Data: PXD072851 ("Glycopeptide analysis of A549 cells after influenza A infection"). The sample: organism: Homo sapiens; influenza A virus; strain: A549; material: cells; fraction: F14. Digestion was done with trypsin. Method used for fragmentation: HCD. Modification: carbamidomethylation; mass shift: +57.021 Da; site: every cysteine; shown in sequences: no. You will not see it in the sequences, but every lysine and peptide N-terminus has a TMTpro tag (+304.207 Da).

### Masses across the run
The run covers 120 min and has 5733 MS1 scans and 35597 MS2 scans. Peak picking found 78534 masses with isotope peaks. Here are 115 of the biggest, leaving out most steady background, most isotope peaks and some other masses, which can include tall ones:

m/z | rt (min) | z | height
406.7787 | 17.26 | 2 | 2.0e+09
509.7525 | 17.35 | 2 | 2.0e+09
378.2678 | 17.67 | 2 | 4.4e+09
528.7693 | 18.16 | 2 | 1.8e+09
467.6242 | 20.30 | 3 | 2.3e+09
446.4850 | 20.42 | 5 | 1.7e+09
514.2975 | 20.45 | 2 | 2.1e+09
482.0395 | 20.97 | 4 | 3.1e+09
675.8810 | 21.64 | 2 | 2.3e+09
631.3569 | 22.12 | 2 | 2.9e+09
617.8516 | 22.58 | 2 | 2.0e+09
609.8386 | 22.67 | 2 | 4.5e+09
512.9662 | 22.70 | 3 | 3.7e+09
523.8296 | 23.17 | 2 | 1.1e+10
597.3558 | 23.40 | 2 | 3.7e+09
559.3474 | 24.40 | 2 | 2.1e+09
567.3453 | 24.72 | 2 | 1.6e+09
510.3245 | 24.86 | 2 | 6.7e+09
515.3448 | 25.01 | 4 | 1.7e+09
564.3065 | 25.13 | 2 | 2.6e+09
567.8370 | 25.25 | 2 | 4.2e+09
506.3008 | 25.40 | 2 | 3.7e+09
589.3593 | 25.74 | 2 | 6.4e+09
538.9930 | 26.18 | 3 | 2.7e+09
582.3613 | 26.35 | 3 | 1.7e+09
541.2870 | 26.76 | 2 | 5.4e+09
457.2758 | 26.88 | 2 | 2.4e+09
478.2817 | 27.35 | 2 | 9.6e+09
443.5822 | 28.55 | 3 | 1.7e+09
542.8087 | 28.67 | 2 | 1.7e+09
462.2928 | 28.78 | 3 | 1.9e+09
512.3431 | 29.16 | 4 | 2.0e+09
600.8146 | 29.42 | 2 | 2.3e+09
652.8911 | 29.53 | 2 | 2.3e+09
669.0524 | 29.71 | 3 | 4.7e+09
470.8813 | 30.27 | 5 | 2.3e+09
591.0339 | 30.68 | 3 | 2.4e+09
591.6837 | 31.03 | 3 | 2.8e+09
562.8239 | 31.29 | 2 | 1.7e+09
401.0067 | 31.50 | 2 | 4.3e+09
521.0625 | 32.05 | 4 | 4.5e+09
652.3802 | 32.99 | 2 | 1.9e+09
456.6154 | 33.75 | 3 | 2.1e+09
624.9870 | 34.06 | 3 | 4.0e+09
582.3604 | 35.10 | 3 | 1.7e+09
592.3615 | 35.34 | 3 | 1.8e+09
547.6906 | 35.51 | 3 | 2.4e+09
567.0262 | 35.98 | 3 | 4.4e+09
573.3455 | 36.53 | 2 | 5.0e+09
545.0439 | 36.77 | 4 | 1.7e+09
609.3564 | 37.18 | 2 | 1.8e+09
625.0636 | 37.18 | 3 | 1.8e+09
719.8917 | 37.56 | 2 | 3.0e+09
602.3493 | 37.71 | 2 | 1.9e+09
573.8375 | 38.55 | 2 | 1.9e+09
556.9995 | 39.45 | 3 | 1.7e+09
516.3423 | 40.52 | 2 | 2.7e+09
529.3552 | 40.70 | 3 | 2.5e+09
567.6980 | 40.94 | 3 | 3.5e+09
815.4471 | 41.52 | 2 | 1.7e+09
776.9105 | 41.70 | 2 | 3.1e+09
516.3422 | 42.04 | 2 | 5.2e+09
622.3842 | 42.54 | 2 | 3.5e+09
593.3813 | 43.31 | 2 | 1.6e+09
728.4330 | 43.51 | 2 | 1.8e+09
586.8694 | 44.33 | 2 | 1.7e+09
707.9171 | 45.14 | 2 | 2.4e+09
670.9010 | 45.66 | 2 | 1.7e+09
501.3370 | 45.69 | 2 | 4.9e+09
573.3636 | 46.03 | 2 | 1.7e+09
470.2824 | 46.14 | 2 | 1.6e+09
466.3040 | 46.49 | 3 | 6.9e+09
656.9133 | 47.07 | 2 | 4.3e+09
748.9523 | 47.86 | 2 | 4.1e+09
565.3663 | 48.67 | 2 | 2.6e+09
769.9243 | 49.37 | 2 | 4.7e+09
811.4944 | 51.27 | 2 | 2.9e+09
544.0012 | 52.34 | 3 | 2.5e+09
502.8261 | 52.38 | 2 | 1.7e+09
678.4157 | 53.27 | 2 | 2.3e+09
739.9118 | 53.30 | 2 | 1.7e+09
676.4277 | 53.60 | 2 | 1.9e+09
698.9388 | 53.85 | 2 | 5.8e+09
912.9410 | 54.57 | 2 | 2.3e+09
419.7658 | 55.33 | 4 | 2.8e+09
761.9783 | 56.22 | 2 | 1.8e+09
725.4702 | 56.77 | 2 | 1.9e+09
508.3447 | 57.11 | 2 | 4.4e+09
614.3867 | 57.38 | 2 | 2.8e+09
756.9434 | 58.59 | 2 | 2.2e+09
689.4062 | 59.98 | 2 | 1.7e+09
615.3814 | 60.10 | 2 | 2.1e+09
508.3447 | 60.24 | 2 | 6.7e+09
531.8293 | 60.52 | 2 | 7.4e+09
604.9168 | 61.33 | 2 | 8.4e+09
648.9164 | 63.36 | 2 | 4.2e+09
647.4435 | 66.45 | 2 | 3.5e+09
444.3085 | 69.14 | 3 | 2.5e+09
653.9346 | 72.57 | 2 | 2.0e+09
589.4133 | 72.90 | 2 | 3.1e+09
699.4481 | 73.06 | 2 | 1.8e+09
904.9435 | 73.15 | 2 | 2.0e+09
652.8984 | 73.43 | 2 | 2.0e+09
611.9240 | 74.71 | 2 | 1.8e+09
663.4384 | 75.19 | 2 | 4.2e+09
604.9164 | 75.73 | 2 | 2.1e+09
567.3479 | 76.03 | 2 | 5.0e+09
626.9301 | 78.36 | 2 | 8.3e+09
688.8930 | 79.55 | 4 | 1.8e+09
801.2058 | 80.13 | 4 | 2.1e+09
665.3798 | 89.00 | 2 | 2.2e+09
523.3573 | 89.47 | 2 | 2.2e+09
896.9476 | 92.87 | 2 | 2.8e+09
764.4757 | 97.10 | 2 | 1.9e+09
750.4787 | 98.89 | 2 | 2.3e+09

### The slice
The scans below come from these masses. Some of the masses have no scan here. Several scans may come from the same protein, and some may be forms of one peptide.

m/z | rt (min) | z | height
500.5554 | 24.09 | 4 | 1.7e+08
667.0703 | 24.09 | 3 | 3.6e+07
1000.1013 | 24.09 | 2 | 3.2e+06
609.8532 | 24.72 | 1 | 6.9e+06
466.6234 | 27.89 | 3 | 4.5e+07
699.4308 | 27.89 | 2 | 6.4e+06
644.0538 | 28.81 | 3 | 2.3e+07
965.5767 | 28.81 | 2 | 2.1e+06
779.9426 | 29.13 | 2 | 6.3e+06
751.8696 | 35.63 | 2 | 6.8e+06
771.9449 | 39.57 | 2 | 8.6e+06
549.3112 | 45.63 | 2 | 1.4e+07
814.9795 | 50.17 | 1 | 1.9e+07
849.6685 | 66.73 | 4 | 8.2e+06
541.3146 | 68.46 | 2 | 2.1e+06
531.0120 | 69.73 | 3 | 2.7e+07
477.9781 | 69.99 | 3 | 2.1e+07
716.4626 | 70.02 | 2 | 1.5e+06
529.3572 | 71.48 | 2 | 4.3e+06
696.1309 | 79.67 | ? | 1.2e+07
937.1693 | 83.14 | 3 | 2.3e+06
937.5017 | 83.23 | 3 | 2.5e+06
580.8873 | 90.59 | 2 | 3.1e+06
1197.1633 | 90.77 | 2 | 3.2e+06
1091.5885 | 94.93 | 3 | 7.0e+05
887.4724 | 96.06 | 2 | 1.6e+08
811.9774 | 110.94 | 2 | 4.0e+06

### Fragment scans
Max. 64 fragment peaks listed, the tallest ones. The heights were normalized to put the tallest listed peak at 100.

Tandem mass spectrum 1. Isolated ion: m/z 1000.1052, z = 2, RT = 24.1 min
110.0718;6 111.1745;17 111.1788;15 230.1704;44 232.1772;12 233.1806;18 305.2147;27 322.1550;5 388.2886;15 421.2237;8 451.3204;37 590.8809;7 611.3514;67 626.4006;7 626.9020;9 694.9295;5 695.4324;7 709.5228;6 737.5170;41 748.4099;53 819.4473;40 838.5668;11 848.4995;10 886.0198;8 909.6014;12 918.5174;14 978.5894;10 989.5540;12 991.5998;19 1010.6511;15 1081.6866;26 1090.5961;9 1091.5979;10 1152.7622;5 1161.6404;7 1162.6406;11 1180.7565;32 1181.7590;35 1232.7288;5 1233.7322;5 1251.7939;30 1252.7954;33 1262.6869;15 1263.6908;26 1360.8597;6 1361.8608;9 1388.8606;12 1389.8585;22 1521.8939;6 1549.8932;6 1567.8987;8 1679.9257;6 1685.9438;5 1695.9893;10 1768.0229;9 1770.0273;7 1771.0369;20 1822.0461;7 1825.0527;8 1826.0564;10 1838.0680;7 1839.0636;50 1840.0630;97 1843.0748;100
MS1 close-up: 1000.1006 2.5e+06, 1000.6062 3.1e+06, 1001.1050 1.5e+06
Proposed sequence: KTATAVAHCK (0.99)
Source protein: Small ribosomal subunit protein uS9 (RPS16, P62249)
Interpreted peaks: imm(H) 110.0718; cleaved tag 305.2147; y1 451.3204; b6(2+) 590.8809; y2 611.3514; b7(2+) 626.4006; b7(2+) iso1 626.9020; b8(2+) 694.9295; b8(2+) iso1 695.4324; a1 709.5228; b1 737.5170; y3 748.4099; y4 819.4473; b2 838.5668; b3 909.6014; y5 918.5174; y6 989.5540; b4 1010.6511; b5 1081.6866; y7 1090.5961; y7 iso1 1091.5979; a6 1152.7622; y8 1161.6404; b6 1180.7565; b6 iso1 1181.7590; b7 1251.7939; b7 iso1 1252.7954; y9 1262.6869; a8 1360.8597; a8 iso1 1361.8608; b8 1388.8606

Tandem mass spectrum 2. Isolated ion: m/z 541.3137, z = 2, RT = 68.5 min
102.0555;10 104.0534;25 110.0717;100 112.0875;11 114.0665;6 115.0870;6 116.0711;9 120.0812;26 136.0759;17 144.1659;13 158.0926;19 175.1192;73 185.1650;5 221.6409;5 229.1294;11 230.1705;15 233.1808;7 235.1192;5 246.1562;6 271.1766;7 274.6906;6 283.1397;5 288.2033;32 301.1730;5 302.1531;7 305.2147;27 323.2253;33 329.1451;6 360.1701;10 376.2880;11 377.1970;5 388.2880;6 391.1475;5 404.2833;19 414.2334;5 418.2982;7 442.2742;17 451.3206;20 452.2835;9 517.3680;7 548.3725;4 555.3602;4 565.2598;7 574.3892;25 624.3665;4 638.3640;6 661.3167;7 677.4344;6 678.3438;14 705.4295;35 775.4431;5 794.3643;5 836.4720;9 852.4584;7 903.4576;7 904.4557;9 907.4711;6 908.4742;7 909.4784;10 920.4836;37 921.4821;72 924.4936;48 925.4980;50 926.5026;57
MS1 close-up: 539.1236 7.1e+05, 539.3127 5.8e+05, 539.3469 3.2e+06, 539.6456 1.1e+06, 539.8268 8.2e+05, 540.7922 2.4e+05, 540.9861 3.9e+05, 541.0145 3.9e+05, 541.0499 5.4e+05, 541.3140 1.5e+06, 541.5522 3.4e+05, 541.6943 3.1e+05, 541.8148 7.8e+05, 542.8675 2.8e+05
Proposed sequence: VLGMMAR (0.99)
Source protein: CCR4-NOT transcription complex subunit 1 (CNOT1, A5YKK6)
Interpreted peaks: imm(M) 104.0534; imm(R-17) 112.0875; y1-17 158.0926; y1 175.1192; y2-17 229.1294; y2 246.1562; int. LGM 302.1531; cleaved tag 305.2147; y3-17 360.1701; a1 376.2880; y3 377.1970; int. GMMA 391.1475; b1 404.2833; b2 517.3680; y5 565.2598; b3 574.3892; y6-17 661.3167; a4 677.4344; y6 678.3438; b4 705.4295; b5 836.4720

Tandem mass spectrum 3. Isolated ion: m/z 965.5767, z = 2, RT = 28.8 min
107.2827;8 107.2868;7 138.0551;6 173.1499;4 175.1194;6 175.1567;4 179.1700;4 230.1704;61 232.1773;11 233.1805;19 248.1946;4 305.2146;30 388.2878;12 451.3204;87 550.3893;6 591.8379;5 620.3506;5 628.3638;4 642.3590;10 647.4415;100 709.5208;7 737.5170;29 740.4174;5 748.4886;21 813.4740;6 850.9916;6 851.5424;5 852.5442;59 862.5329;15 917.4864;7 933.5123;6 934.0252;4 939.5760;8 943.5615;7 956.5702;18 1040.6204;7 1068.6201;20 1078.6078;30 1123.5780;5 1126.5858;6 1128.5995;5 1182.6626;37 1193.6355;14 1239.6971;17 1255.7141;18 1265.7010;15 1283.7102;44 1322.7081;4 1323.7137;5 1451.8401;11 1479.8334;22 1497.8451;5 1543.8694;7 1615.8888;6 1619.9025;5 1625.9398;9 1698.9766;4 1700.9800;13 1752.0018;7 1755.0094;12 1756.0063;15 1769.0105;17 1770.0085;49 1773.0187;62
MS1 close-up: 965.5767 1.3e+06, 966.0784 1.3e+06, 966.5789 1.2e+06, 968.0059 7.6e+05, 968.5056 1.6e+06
Proposed sequence: KDSENTPVK (0.99)
Source protein: SWI/SNF complex subunit SMARCC1 (SMARCC1, Q92922)
Interpreted peaks: cleaved tag 305.2146; y1 451.3204; y2 550.3893; b5(2+) 591.8379; b6(2+) 642.3590; y3 647.4415; a1 709.5208; b1 737.5170; b8(2+) 740.4174; y4 748.4886; b2 852.5442; y5 862.5329; b3 939.5760; precursor-18(2+) 956.5702; a4 1040.6204; b4 1068.6201; y7 1078.6078; b5 1182.6626; y8 1193.6355; a6 1255.7141; b6-18 1265.7010; b6 1283.7102; a8 1451.8401; b8 1479.8334

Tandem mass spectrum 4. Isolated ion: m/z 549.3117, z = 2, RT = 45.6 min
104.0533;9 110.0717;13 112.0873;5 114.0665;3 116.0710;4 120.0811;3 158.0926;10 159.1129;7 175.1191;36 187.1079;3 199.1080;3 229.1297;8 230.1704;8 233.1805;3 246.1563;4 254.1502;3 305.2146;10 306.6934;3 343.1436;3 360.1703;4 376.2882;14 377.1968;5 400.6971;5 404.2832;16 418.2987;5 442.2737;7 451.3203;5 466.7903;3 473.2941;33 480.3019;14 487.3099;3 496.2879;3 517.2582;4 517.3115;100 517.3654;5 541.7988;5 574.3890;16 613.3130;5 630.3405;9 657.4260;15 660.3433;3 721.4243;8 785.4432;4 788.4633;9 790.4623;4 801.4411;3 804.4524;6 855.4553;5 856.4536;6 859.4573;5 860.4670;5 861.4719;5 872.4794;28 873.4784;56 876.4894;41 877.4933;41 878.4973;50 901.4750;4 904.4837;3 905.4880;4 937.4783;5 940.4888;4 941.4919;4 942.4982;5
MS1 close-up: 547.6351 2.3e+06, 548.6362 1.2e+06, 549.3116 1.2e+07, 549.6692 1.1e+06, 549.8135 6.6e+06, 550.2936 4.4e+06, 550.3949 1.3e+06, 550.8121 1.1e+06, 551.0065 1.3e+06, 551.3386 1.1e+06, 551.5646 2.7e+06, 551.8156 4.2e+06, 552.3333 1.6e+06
Against scan 2, this peptide measures about 16.00 Da heavier. The peaks in common include scan 2's b1, b2, b3, y1, y2 and y3. Moved by the same mass: that scan's b4 to 721.4243.
Proposed sequence: VLGM(ox)MAR (0.99)
Source protein: CCR4-NOT transcription complex subunit 1 (CNOT1, A5YKK6)
Interpreted peaks: imm(M) 104.0533; imm(R-17) 112.0873; y1-17 158.0926; y1 175.1191; y2-17 229.1297; y2 246.1563; cleaved tag 305.2146; y3-17 360.1703; a1 376.2882; y3 377.1968; b1 404.2832; y5-64 517.2582; precursor-64(2+) 517.3115; b2 517.3654; b3 574.3890; y6-64 630.3405; b4-64 657.4260; b4 721.4243; b5-64 788.4633; b6-18 905.4880

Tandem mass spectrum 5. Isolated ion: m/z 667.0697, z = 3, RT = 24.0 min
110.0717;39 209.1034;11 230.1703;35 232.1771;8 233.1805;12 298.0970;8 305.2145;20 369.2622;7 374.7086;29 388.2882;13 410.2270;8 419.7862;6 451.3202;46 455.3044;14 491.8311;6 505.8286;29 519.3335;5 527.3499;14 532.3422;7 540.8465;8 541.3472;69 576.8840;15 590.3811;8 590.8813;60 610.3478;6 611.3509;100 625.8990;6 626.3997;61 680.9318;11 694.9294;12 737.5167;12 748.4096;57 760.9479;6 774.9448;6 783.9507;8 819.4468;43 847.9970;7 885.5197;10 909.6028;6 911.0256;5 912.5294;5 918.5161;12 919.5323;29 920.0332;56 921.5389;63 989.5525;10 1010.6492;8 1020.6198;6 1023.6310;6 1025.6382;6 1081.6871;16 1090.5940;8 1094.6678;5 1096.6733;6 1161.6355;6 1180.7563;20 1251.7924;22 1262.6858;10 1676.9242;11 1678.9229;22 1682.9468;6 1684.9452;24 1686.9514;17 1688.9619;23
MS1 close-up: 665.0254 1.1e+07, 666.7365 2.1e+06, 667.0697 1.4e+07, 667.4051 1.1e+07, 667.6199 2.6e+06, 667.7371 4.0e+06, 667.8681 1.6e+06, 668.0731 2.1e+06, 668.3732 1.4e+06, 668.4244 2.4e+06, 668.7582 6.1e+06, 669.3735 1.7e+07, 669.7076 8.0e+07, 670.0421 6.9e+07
Same neutral mass as scan 1, at another charge and at about the same time. The peaks in common include that scan's y2, y3, y4, y5, y6, y7, y8 and y9.
Proposed sequence: KTATAVAHCK (0.99)
Source protein: Small ribosomal subunit protein uS9 (RPS16, P62249)
Interpreted peaks: imm(H) 110.0717; int. AH 209.1034; int. HC 298.0970; cleaved tag 305.2145; b1(2+) 369.2622; y3(2+) 374.7086; y4(2+) 410.2270; b2(2+) 419.7862; y1 451.3202; b3(2+) 455.3044; b4(2+) 505.8286; b5-18(2+) 532.3422; b5(2+) 541.3472; b6(2+) 590.8813; y2 611.3509; b7(2+) 626.3997; b8(2+) 694.9294; b1 737.5167; y3 748.4096; b9(2+) 774.9448; y4 819.4468; b3 909.6028; y5 918.5161; y6 989.5525; b4 1010.6492; b5 1081.6871; y7 1090.5940; y8 1161.6355; b6 1180.7563; b7 1251.7924; y9 1262.6858

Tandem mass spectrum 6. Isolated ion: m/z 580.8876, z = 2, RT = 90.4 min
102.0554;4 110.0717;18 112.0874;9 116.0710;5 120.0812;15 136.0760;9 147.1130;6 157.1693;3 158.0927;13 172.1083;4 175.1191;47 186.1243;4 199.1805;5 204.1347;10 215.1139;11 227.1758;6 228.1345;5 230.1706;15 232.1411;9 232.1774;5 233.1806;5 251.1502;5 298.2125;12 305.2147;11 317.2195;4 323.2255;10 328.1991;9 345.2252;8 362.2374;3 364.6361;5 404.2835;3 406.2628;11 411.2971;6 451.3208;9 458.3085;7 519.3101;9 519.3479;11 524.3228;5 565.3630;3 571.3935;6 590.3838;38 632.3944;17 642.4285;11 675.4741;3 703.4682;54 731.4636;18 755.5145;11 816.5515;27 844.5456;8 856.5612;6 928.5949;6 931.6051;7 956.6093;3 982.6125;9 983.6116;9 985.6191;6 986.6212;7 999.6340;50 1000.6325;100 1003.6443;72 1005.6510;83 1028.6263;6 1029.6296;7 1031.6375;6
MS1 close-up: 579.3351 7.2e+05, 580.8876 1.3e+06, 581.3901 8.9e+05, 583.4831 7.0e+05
Proposed sequence: TIALLIGR (0.99)
Source protein: Probable E3 ubiquitin-protein ligase HERC1 (HERC1, Q15751)
Interpreted peaks: imm(R-17) 112.0874; y1-17 158.0927; y1 175.1191; y2-17 215.1139; y2 232.1411; int. IAL 298.2125; cleaved tag 305.2147; y3-17 328.1991; y3 345.2252; b1 406.2628; int. IALL 411.2971; y4 458.3085; b2 519.3479; y5 571.3935; b3 590.3838; y6 642.4285; a4 675.4741; b4 703.4682; y7 755.5145; b5 816.5515

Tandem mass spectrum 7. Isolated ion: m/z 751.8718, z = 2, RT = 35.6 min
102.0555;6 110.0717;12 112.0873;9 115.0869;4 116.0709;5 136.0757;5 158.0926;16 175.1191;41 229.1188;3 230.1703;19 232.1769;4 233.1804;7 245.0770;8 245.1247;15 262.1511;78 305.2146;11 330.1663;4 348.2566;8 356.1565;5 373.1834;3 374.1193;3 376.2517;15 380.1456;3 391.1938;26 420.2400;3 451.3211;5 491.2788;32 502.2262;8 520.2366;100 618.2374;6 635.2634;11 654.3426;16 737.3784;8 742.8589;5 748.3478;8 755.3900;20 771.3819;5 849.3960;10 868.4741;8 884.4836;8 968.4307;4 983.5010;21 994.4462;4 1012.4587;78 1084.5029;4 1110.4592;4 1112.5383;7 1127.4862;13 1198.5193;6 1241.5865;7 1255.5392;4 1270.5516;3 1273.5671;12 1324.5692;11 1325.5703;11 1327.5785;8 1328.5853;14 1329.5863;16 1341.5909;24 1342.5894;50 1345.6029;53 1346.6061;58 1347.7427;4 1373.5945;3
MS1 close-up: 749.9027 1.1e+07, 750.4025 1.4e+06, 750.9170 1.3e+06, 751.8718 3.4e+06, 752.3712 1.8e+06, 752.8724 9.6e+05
Proposed sequence: ADYTLDEESR (0.60) or ADYTIDEESR (0.35)
Source protein: Polymerase acidic protein (PA, A0A516TQ71, Influenza A virus)
Interpreted peaks for the leading candidate: imm(E) 102.0555; imm(R-17) 112.0873; imm(Y) 136.0757; y1-17 158.0926; y1 175.1191; int. LD 229.1188; int. DE 245.0770; y2-17 245.1247; y2 262.1511; cleaved tag 305.2146; int. TLD 330.1663; a1 348.2566; y3-18 373.1834; int. DEE 374.1193; b1 376.2517; int. DYT 380.1456; y3 391.1938; b2 491.2788; y4-18 502.2262; y4 520.2366; y5-17 618.2374; y5 635.2634; b3 654.3426; b4-18 737.3784; precursor-18(2+) 742.8589; y6 748.3478; b4 755.3900; y7 849.3960; b5 868.4741; b6 983.5010; y8-18 994.4462; y8 1012.4587; y9-17 1110.4592; b7 1112.5383; y9 1127.4862; b8 1241.5865

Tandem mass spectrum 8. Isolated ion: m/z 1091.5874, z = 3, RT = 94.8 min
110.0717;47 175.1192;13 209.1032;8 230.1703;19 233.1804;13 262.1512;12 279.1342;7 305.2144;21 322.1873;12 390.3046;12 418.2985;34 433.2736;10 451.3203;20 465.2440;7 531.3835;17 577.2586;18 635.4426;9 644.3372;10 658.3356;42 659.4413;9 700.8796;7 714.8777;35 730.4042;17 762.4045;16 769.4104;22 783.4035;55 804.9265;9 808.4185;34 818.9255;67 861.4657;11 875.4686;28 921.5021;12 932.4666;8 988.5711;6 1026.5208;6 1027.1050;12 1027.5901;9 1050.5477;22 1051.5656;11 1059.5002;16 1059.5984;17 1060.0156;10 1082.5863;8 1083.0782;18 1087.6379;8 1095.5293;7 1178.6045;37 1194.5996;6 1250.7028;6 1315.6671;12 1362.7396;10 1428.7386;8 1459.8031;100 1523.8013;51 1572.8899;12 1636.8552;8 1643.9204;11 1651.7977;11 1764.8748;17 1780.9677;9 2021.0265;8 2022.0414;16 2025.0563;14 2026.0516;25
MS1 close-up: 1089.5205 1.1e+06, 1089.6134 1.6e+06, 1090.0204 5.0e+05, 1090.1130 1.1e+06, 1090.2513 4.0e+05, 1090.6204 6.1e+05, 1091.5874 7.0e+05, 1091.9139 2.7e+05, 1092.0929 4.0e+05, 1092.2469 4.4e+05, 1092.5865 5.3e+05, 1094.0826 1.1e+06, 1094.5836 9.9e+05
Proposed sequence: CITELEQHLHAIPPTLAM(ox)NPQAQALR (0.90)
Source protein: CCR4-NOT transcription complex subunit 1 (CNOT1, A5YKK6)
Interpreted peaks: imm(H) 110.0717; y1 175.1192; int. HA 209.1032; cleaved tag 305.2144; int. LHA 322.1873; b1 465.2440; b8(2+) 658.3356; b9(2+) 714.8777; y14-64(2+) 730.4042; y14(2+) 762.4045; b10(2+) 783.4035; b4 808.4185; b11(2+) 818.9255; b12(2+) 875.4686; b5 921.5021; b6 1050.5477; y10-64 1051.5656; b7 1178.6045; b8 1315.6671; b9 1428.7386; y14-64 1459.8031; y14 1523.8013; y15-64 1572.8899; b11 1636.8552; y16-64 1643.9204

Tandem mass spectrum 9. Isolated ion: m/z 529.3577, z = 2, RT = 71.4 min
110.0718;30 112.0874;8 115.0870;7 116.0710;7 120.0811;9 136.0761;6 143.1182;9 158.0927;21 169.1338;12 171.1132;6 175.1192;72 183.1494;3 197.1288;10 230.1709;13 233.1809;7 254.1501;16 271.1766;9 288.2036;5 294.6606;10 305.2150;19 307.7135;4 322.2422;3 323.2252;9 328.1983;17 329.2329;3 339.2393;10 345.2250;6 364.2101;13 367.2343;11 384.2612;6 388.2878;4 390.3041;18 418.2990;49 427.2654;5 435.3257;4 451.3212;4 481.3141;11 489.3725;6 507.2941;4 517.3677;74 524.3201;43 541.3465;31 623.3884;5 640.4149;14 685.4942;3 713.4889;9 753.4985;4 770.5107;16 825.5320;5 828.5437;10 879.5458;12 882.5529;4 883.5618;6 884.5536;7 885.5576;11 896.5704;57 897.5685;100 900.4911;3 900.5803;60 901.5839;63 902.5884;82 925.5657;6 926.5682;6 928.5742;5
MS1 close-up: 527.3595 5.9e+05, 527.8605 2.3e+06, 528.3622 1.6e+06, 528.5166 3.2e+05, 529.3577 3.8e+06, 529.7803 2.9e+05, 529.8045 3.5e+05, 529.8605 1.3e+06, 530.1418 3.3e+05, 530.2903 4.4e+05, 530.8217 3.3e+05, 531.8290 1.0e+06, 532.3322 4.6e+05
Proposed sequence: LVPVGLR (0.90)
Source protein: Sodium/myo-inositol cotransporter (SLC5A3, P53794)
Interpreted peaks: imm(R-17) 112.0874; y1-17 158.0927; y1 175.1192; int. PVG 254.1501; y5(2+) 271.1766; y2 288.2036; cleaved tag 305.2150; y3-17 328.1983; y3 345.2250; int. PVGL 367.2343; a1 390.3041; b1 418.2990; y4-17 427.2654; a2 489.3725; b2 517.3677; y5-17 524.3201; y5 541.3465; y6-17 623.3884; y6 640.4149; a4 685.4942; b4 713.4889; b5 770.5107

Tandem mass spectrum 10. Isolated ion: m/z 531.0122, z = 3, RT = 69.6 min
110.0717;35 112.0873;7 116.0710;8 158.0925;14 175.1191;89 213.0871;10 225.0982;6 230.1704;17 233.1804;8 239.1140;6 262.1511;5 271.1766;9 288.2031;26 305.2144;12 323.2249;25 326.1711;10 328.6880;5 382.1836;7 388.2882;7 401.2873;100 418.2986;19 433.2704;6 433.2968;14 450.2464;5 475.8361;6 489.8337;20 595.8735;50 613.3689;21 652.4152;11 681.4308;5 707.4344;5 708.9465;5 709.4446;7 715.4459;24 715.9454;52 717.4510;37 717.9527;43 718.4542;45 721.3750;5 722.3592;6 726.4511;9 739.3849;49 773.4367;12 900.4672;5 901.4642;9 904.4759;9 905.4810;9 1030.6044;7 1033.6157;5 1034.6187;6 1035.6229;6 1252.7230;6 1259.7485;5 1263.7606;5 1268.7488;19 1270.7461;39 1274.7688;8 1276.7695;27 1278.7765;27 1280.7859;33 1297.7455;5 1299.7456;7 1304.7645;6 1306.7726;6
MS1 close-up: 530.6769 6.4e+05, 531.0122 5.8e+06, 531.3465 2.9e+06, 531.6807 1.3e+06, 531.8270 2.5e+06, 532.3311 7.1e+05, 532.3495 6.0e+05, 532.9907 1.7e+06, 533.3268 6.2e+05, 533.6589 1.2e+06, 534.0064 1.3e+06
Proposed sequence: QKLPDLLR (0.99)
Source protein: CCR4-NOT transcription complex subunit 1 (CNOT1, A5YKK6)
Interpreted peaks: imm(R-17) 112.0873; y1-17 158.0925; y1 175.1191; y2-17 271.1766; y2 288.2031; cleaved tag 305.2144; int. LPD 326.1711; y3 401.2873; b1 433.2704; b3(2+) 489.8337; b5(2+) 595.8735; y5 613.3689; b6(2+) 652.4152; y6 726.4511

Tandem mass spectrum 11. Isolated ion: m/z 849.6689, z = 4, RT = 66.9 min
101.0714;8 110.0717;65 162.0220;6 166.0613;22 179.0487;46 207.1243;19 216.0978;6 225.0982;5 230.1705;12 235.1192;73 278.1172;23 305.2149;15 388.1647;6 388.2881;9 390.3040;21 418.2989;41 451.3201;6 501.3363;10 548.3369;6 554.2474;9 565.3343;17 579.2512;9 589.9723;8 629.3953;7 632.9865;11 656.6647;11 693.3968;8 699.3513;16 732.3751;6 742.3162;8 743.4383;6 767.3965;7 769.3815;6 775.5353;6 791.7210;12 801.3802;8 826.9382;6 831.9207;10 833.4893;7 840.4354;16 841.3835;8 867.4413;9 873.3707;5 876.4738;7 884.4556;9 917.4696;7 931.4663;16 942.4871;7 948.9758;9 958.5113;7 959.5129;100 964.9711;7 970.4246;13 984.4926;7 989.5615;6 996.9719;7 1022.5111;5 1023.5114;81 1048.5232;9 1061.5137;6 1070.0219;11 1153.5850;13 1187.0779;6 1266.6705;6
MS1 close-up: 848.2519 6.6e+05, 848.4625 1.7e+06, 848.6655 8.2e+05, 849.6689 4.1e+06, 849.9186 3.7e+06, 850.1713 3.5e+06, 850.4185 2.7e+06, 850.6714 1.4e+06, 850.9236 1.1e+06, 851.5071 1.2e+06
Proposed sequence: IM(ox)QNTDPHSQEYVEHLKDEAQVC (0.99)
Source protein: Eukaryotic translation initiation factor 3 subunit C-like protein (EIF3CL, B5ME19) (or a close relative)
Interpreted peaks: imm(Q) 101.0714; imm(H) 110.0717; y1 179.0487; y2 278.1172; cleaved tag 305.2149; y3-18 388.1647; a1 390.3040; b1 418.2989; b2-64 501.3363; b2 565.3343; int. PHSQE 579.2512; b3-64 629.3953; b3 693.3968; int. PHSQEY 742.3162; b4-64 743.4383; y17(3+) 791.7210; b11(2+) 801.3802; b6-64 959.5129; b14(2+) 996.9719; b6 1023.5114; y15-17(2+) 1061.5137; y15(2+) 1070.0219; y7 1153.5850; y17(2+) 1187.0779; y8 1266.6705

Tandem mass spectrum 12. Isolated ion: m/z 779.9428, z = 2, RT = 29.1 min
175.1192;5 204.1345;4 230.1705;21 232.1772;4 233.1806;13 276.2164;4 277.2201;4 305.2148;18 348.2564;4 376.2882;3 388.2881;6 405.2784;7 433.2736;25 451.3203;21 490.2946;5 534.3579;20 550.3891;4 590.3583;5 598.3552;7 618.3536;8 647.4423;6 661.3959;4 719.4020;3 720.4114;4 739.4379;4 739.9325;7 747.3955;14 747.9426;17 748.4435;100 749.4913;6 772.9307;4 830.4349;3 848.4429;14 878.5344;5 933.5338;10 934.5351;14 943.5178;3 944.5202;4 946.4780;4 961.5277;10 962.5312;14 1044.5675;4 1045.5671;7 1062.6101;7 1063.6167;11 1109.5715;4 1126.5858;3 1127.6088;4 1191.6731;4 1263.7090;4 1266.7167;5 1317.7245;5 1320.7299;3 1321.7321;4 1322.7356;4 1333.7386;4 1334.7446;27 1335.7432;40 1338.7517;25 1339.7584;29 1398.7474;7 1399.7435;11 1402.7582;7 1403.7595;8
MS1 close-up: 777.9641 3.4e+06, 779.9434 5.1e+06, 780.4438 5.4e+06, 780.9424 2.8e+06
Proposed sequence: QGQETIM(ox)K (0.99)
Source protein: Sialate O-acetylesterase (SIAE, Q9HAT2)
Interpreted peaks: cleaved tag 305.2148; a1 405.2784; b1 433.2736; y1 451.3203; b2 490.2946; y2-64 534.3579; a3 590.3583; y2 598.3552; b3 618.3536; y3-64 647.4423; a4 719.4020; b4 747.3955; precursor-64(2+) 747.9426; b5-18 830.4349; b5 848.4429; a6 933.5338; b6-18 943.5178; b6 961.5277; b7-64 1044.5675; y7-64 1062.6101

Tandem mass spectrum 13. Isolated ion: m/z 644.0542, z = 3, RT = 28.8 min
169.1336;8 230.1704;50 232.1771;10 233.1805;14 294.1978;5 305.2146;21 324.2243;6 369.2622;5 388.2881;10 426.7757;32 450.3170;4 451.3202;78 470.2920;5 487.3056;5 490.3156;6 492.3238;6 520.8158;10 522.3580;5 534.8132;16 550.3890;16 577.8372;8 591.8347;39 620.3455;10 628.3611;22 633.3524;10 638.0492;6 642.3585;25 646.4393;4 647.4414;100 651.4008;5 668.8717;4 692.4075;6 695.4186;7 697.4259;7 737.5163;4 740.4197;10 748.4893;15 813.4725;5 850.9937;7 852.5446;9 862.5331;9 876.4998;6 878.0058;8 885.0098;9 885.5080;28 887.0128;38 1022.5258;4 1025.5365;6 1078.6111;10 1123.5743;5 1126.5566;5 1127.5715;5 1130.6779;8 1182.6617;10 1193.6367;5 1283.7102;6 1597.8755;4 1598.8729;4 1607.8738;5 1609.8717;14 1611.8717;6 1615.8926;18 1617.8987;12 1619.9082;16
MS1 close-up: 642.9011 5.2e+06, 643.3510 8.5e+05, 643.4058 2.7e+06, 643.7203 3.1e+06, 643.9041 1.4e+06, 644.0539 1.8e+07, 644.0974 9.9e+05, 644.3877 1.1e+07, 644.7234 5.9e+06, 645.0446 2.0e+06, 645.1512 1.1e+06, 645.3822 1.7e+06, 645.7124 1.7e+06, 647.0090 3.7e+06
Same neutral mass as scan 3, in a different charge state and at about the same time. The peaks in common include that scan's b8(2+), y1, y2, y3, y4, y5, y7 and y8.
Proposed sequence: KDSENTPVK (0.99)
Source protein: SWI/SNF complex subunit SMARCC1 (SMARCC1, Q92922)
Interpreted peaks: cleaved tag 305.2146; y3(2+) 324.2243; b1(2+) 369.2622; b2(2+) 426.7757; y1 451.3202; b3(2+) 470.2920; b4(2+) 534.8132; y2 550.3890; b5(2+) 591.8347; b6-18(2+) 633.3524; precursor-18(3+) 638.0492; b6(2+) 642.3585; y3 647.4414; b1 737.5163; b8(2+) 740.4197; y4 748.4893; b2 852.5446; y5 862.5331; y7 1078.6111; b5 1182.6617; y8 1193.6367; b6 1283.7102

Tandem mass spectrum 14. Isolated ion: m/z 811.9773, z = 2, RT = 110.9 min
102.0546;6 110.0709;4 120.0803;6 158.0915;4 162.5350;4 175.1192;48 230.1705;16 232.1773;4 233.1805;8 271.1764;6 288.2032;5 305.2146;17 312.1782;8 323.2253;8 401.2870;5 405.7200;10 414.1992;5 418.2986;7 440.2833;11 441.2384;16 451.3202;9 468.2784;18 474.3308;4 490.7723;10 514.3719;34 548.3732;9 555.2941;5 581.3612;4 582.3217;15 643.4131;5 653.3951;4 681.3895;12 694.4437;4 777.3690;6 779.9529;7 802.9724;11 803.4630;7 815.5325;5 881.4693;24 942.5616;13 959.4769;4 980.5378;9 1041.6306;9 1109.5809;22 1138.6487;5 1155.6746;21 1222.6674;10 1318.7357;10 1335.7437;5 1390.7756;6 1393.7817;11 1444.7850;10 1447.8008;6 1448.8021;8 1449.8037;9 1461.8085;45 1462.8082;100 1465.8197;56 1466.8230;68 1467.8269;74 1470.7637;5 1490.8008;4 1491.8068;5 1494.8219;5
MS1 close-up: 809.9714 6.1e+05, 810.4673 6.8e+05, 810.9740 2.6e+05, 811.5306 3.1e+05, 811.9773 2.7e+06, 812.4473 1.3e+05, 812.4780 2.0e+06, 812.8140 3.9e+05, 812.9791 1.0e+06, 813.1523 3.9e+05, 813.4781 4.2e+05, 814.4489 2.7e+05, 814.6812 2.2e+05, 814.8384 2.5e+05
Proposed sequence: YNVEAVELLIR (0.99)
Source protein: CCR4-NOT transcription complex subunit 1 (CNOT1, A5YKK6)
Interpreted peaks: imm(E) 102.0546; y1-17 158.0915; y1 175.1192; y2-17 271.1764; y2 288.2032; cleaved tag 305.2146; y3 401.2870; int. NVEA 414.1992; a1 440.2833; b1 468.2784; y4 514.3719; b2 582.3217; y5 643.4131; a3 653.3951; b3 681.3895; precursor-18(2+) 802.9724; precursor-17(2+) 803.4630; b5 881.4693; y8 942.5616; b6 980.5378; y9 1041.6306; b7 1109.5809; y10-17 1138.6487; y10 1155.6746; b8 1222.6674; b9 1335.7437

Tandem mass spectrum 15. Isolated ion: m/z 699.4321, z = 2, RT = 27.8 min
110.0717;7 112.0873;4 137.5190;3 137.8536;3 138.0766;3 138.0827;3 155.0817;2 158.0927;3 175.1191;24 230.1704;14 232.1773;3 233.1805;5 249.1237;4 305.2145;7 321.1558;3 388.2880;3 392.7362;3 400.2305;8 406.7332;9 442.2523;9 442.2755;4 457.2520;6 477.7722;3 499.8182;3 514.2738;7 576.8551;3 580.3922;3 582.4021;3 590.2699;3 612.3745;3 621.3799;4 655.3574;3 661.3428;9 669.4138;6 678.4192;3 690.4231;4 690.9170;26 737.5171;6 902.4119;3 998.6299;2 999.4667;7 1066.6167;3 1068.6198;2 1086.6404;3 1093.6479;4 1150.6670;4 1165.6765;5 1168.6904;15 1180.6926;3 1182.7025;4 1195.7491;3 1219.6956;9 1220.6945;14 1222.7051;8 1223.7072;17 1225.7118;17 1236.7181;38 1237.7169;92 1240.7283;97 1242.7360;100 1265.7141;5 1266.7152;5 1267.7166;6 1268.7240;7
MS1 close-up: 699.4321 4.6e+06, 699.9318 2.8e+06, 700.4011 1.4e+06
Proposed sequence: KFGGPGAR (0.99)
Source protein: Small ribosomal subunit protein uS9 (RPS16, P62249)
Interpreted peaks: imm(R-17) 112.0873; y1-17 158.0927; y1 175.1191; cleaved tag 305.2145; y4 400.2305; y5 457.2520; b4(2+) 499.8182; y6 514.2738; b6(2+) 576.8551; b7(2+) 612.3745; y7 661.3428; precursor-18(2+) 690.4231; precursor-17(2+) 690.9170; b1 737.5171; b4 998.6299

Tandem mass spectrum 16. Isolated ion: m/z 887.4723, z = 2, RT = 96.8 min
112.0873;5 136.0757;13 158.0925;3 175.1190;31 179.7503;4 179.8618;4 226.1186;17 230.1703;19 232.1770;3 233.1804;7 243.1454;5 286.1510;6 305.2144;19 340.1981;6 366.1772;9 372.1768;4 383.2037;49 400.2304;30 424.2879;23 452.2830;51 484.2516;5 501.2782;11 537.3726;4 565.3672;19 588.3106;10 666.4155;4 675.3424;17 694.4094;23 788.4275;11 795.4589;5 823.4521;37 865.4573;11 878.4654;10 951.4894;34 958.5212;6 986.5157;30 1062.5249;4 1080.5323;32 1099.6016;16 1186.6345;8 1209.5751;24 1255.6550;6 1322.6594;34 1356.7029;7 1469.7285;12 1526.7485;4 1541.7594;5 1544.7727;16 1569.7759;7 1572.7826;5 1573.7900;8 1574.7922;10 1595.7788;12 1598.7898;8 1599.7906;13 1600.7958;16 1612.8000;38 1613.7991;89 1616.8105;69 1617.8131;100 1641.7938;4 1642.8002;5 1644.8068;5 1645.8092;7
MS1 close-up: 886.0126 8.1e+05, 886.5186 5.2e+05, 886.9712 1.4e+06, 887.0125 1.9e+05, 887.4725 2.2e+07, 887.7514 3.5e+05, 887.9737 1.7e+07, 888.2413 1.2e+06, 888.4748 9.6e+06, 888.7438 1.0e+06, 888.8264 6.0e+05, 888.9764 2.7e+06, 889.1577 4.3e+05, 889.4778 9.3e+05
Proposed sequence: FLEEYLSSTPQR (0.99)
Source protein: Dolichyl-diphosphooligosaccharide--protein glycosyltransferase subunit DAD1 (DAD1, P61803)
Interpreted peaks: imm(R-17) 112.0873; imm(Y) 136.0757; y1-17 158.0925; y1 175.1190; int. PQ 226.1186; y2-17 286.1510; cleaved tag 305.2144; int. LEE 372.1768; y3-17 383.2037; y3 400.2304; a1 424.2879; b1 452.2830; y4-17 484.2516; y4 501.2782; a2 537.3726; b2 565.3672; y5 588.3106; a3 666.4155; y6 675.3424; b3 694.4094; y7 788.4275; a4 795.4589; b4 823.4521; precursor-18(2+) 878.4654; y8 951.4894; a5 958.5212; b5 986.5157; y9-18 1062.5249; y9 1080.5323; b6 1099.6016; b7 1186.6345; y10 1209.5751; b8-18 1255.6550; y11 1322.6594; b9-18 1356.7029

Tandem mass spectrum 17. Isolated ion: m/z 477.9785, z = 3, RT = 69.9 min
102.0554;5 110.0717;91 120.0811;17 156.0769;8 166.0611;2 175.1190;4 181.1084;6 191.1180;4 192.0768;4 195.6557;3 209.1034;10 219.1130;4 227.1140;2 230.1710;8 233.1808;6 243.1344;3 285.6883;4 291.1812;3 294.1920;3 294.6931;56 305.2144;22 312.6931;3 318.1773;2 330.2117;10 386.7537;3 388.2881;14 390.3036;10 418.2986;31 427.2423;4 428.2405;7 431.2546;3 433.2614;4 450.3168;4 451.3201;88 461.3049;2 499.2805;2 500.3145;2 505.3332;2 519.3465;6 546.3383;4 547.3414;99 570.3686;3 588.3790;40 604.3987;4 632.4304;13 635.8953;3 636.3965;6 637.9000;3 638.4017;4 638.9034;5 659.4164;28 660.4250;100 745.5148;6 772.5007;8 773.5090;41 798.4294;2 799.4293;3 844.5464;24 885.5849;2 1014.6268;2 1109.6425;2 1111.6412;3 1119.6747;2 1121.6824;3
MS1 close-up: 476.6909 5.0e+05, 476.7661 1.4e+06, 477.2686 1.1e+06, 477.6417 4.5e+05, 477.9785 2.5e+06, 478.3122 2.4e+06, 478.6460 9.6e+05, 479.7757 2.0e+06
Proposed sequence: IELLAHK (0.99)
Source protein: Sialate O-acetylesterase (SIAE, Q9HAT2)
Interpreted peaks: imm(E) 102.0554; imm(H) 110.0717; int. AH-28 181.1084; int. AH 209.1034; int. EL 243.1344; y2(2+) 294.6931; cleaved tag 305.2144; y3(2+) 330.2117; y4(2+) 386.7537; a1 390.3036; b1 418.2986; y1 451.3201; a2 519.3465; b2 547.3414; y2-18 570.3686; y2 588.3790; a3 632.4304; y3 659.4164; b3 660.4250; a4 745.5148; y4 772.5007; b4 773.5090; b5 844.5464; y5 885.5849; y6 1014.6268

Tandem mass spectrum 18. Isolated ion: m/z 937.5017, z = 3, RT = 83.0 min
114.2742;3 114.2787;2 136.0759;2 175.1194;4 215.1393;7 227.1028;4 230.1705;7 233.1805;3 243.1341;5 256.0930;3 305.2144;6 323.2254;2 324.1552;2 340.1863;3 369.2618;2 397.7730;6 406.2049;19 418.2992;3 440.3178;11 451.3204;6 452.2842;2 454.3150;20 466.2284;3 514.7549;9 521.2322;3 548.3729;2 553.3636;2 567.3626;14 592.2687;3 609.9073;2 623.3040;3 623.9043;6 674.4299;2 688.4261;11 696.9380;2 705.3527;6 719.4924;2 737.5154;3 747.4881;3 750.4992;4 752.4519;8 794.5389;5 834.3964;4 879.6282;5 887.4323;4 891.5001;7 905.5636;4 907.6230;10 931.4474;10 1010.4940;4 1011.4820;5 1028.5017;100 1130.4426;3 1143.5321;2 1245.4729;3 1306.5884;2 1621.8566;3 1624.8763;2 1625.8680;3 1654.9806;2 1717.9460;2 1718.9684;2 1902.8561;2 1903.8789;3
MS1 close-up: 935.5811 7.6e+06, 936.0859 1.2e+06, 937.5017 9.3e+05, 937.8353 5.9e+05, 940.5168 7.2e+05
Proposed sequence: KGIPELEQYDPPELADSSGR selected as M+1 (0.99)
Source protein: N-terminal kinase-like protein (SCYL1, Q96KG9)
Interpreted peaks: imm(Y) 136.0759; y1 175.1194; int. EL-28 215.1393; int. PE 227.1028; int. EL 243.1341; cleaved tag 305.2144; int. PPE 324.1552; int. IPE 340.1863; b1(2+) 369.2618; b2(2+) 397.7730; y4 406.2049; b3(2+) 454.3150; y9(2+) 466.2284; y10(2+) 514.7549; y5 521.2322; b5(2+) 567.3626; y6 592.2687; int. PPELAD 623.3040; b6(2+) 623.9043; b7(2+) 688.4261; y7 705.3527; b1 737.5154; b8(2+) 752.4519; b2 794.5389; y8 834.3964; a3 879.6282; b10(2+) 891.5001; b3 907.6230; y9 931.4474; y10-18 1010.4940; y10-17 1011.4820; y10 1028.5017; y11 1143.5321; y12 1306.5884

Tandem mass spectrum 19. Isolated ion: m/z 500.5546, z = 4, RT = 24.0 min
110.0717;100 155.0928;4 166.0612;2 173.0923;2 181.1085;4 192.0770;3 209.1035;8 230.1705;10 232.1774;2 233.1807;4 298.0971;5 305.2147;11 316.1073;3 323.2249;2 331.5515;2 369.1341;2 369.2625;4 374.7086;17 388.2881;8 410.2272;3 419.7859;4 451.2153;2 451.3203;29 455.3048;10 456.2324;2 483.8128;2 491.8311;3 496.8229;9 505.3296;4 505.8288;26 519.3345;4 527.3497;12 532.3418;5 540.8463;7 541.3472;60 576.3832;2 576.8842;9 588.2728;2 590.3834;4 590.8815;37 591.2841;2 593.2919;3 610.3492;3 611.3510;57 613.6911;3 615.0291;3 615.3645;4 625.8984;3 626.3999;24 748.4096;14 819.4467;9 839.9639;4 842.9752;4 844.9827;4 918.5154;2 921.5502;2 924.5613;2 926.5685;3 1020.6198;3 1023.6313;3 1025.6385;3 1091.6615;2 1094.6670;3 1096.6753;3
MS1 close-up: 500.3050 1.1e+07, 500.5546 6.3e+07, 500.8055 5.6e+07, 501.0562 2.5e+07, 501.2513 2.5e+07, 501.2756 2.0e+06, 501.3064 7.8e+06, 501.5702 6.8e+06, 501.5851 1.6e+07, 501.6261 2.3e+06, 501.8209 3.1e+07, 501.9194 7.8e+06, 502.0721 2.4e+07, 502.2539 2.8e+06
Same neutral mass as scan 5, at another charge and at about the same time. Recurring here: scan 5's b7(2+), y1, y2, y3, y3(2+), y4, y4(2+) and y5.
Proposed sequence: KTATAVAHCK (0.99)
Source protein: Small ribosomal subunit protein uS9 (RPS16, P62249)
Interpreted peaks: imm(H) 110.0717; int. TA 173.0923; int. AH-28 181.1085; int. AH 209.1035; int. HC 298.0971; cleaved tag 305.2147; int. AHC 369.1341; b1(2+) 369.2625; y3(2+) 374.7086; y4(2+) 410.2272; b2(2+) 419.7859; y1 451.3203; b3(2+) 455.3048; b4-18(2+) 496.8229; b4(2+) 505.8288; b5-18(2+) 532.3418; b5(2+) 541.3472; b6(2+) 590.8815; y2 611.3510; b7(2+) 626.3999; y3 748.4096; y4 819.4467; y5 918.5154

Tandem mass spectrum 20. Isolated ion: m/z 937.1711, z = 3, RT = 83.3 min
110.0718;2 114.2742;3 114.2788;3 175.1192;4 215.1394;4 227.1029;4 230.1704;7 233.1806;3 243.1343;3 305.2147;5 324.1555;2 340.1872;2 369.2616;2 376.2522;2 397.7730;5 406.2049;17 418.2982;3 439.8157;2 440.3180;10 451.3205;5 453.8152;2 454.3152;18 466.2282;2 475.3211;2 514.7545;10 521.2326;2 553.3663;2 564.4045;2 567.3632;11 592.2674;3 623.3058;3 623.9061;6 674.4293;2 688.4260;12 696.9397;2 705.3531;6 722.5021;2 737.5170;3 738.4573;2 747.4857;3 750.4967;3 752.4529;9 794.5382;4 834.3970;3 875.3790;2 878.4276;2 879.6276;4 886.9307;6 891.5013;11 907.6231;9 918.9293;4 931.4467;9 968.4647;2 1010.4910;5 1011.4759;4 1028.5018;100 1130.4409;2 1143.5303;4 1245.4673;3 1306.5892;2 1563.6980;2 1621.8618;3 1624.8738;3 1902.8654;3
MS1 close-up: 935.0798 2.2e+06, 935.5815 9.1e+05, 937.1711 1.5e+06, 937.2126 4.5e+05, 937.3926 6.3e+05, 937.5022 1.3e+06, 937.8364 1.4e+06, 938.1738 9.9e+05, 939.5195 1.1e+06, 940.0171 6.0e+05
Proposed sequence: KGIPELEQYDPPELADSSGR (0.99)
Source protein: N-terminal kinase-like protein (SCYL1, Q96KG9)
Interpreted peaks: y1 175.1192; int. EL-28 215.1394; int. PE 227.1029; int. EL 243.1343; cleaved tag 305.2147; int. PPE 324.1555; int. IPE 340.1872; b1(2+) 369.2616; b2(2+) 397.7730; y4 406.2049; b3(2+) 454.3152; y9(2+) 466.2282; y10(2+) 514.7545; y5 521.2326; b5(2+) 567.3632; y6 592.2674; int. PPELAD 623.3058; b6(2+) 623.9061; b7(2+) 688.4260; y7 705.3531; b1 737.5170; b8(2+) 752.4529; b2 794.5382; y8 834.3970; a3 879.6276; b10(2+) 891.5013; b3 907.6231; y9 931.4467; y10-18 1010.4910; y10-17 1011.4759; y10 1028.5018; y11 1143.5303; y12 1306.5892; y14 1563.6980; y17 1902.8654

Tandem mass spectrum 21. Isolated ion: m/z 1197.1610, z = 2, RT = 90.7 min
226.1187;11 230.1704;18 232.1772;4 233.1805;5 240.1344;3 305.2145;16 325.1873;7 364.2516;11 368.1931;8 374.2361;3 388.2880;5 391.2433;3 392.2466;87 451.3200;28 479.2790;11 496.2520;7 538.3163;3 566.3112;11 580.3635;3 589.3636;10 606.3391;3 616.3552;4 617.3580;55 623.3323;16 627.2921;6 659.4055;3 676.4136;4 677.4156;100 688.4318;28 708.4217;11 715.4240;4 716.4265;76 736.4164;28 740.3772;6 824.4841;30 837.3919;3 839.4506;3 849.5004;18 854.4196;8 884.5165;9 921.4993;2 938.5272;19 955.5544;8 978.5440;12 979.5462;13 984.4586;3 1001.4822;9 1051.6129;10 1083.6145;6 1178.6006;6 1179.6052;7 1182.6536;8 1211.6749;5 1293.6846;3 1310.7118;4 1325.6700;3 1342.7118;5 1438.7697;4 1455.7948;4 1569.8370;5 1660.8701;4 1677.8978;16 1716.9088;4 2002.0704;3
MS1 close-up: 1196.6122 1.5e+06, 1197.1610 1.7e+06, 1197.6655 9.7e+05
Proposed sequence: SPQVPAAQQMLNFPEK (0.99)
Source protein: SWI/SNF complex subunit SMARCC1 (SMARCC1, Q92922)
Interpreted peaks: int. PQ 226.1187; int. PAA 240.1344; cleaved tag 305.2145; int. PQV 325.1873; a1 364.2516; int. PAAQ 368.1931; b1 392.2466; y1 451.3200; int. PAAQQ 496.2520; y2 580.3635; a3 589.3636; b3 617.3580; int. PAAQQM 627.2921; y3-18 659.4055; y3 677.4156; a4 688.4318; b4 716.4265; y4 824.4841; y12(2+) 839.4506; b6 884.5165; y5-17 921.4993; y5 938.5272; b7 955.5544; y6 1051.6129; b8 1083.6145; y7 1182.6536; b9 1211.6749; y8-17 1293.6846; y8 1310.7118; b10 1342.7118; y9 1438.7697; b11 1455.7948; b12 1569.8370; y12-17 1660.8701; y12 1677.8978; b13 1716.9088; y15 2002.0704

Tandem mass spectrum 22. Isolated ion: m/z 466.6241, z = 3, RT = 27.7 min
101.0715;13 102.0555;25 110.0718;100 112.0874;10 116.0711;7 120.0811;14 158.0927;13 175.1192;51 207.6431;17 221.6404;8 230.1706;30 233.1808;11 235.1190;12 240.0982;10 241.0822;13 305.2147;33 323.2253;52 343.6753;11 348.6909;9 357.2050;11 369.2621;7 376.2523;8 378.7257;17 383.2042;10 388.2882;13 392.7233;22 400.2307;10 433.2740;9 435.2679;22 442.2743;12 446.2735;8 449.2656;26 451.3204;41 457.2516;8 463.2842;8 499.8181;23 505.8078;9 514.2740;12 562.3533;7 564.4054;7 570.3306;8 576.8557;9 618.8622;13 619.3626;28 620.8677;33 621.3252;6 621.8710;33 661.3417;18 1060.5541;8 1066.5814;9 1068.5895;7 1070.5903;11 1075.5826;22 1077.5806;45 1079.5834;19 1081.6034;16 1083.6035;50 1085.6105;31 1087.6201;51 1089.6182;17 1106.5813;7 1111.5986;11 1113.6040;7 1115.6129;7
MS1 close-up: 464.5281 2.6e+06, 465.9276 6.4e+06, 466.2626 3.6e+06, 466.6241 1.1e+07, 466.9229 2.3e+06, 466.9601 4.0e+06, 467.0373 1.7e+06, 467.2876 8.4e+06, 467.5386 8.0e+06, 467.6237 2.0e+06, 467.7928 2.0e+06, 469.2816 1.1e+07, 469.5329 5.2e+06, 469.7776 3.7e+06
Same neutral mass as scan 15, in a different charge state and at about the same time. Recurring here: scan 15's b4(2+), b6(2+), y1, y4, y5, y6 and y7.
Proposed sequence: KFGGPGAR (0.90)
Source protein: Small ribosomal subunit protein uS9 (RPS16, P62249)
Interpreted peaks: imm(R-17) 112.0874; imm(F) 120.0811; y1-17 158.0927; y1 175.1192; cleaved tag 305.2147; b1(2+) 369.2621; y4-17 383.2042; y4 400.2307; y5 457.2516; b4(2+) 499.8181; y6 514.2740; b6(2+) 576.8557; y7 661.3417

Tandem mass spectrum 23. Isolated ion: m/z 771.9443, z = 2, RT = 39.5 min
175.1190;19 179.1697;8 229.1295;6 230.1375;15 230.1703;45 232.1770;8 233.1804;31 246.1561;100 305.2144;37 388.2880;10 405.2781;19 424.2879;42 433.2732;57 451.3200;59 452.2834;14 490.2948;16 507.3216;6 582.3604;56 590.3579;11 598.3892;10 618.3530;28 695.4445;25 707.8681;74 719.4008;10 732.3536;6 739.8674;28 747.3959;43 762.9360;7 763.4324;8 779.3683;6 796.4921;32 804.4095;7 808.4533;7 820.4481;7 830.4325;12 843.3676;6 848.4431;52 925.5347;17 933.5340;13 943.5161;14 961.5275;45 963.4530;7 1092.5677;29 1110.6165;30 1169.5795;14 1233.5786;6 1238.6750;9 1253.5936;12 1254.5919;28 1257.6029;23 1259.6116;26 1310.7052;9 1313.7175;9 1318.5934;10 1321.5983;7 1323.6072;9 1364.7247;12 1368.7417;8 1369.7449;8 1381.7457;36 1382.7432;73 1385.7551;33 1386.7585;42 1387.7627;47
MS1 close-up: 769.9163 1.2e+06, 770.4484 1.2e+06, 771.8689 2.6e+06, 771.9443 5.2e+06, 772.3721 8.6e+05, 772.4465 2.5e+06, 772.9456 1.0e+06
Compared with scan 12, the neutral mass is about 16.00 Da lighter. Shared peaks include that scan's b1, b2, b3, b4, b5, b6 and y1. Shifted by that mass: that scan's y2 to 582.3604.
Proposed sequence: QGQETIMK (0.99)
Source protein: Sialate O-acetylesterase (SIAE, Q9HAT2)
Interpreted peaks: cleaved tag 305.2144; a1 405.2781; b1 433.2732; y1 451.3200; b2 490.2948; y2 582.3604; a3 590.3579; b3 618.3530; y3 695.4445; a4 719.4008; b4 747.3959; precursor-18(2+) 762.9360; precursor-17(2+) 763.4324; y4 796.4921; a5 820.4481; b5-18 830.4325; b5 848.4431; y5 925.5347; a6 933.5340; b6-18 943.5161; b6 961.5275; b7 1092.5677; y7 1110.6165

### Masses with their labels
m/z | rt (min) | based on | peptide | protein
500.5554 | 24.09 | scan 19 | KTATAVAHCK | RPS16
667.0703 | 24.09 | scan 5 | KTATAVAHCK | RPS16
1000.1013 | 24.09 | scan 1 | KTATAVAHCK | RPS16
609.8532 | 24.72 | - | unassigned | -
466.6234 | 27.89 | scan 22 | KFGGPGAR | RPS16
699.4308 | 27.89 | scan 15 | KFGGPGAR | RPS16
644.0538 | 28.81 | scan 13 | KDSENTPVK | SMARCC1
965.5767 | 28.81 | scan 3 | KDSENTPVK | SMARCC1
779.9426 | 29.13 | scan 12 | QGQETIM(ox)K | SIAE
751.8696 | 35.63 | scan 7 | ADYTLDEESR (I or L uncertain) | Polymerase acidic protein (A0A516TQ71)
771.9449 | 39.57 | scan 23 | QGQETIMK | SIAE
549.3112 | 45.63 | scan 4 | VLGM(ox)MAR | CNOT1
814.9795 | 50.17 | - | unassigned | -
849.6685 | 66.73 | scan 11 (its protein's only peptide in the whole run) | IM(ox)QNTDPHSQEYVEHLKDEAQVC | EIF3CL (or a close relative) (rests on one peptide)
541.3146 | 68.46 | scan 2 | VLGMMAR | CNOT1
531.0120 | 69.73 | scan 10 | QKLPDLLR | CNOT1
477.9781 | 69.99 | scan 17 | IELLAHK | SIAE
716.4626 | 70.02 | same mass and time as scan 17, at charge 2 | IELLAHK | SIAE
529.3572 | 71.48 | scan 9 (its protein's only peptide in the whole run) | LVPVGLR | SLC5A3 (rests on one peptide)
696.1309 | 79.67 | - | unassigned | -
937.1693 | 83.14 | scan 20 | KGIPELEQYDPPELADSSGR | SCYL1
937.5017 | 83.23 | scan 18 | KGIPELEQYDPPELADSSGR selected as M+1 | SCYL1
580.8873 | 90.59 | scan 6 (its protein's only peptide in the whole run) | TIALLIGR | HERC1 (rests on one peptide)
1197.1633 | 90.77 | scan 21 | SPQVPAAQQMLNFPEK | SMARCC1
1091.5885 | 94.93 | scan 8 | CITELEQHLHAIPPTLAM(ox)NPQAQALR | CNOT1
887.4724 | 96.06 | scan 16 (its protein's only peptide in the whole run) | FLEEYLSSTPQR | DAD1 (rests on one peptide)
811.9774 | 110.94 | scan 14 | YNVEAVELLIR | CNOT1

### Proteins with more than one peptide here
- Scans 1, 5, 15, 19 and 22: 2 peptides of Small ribosomal subunit protein uS9 (RPS16, P62249). These scans cover residues 17-26 and 131-138 of its 146 residues.
- Scans 2, 4, 8, 10 and 14: 4 peptides of CCR4-NOT transcription complex subunit 1 (CNOT1, A5YKK6). These scans cover residues 151-158, 293-299, 1615-1640 and 1723-1733 of its 2376 residues.
- Scans 3, 13 and 21: 2 peptides of SWI/SNF complex subunit SMARCC1 (SMARCC1, Q92922). These scans cover residues 393-401 and 573-588 of its 1105 residues.
- Scans 12, 17 and 23: 2 peptides of Sialate O-acetylesterase (SIAE, Q9HAT2). These scans cover residues 63-70 and 412-418 of its 523 residues.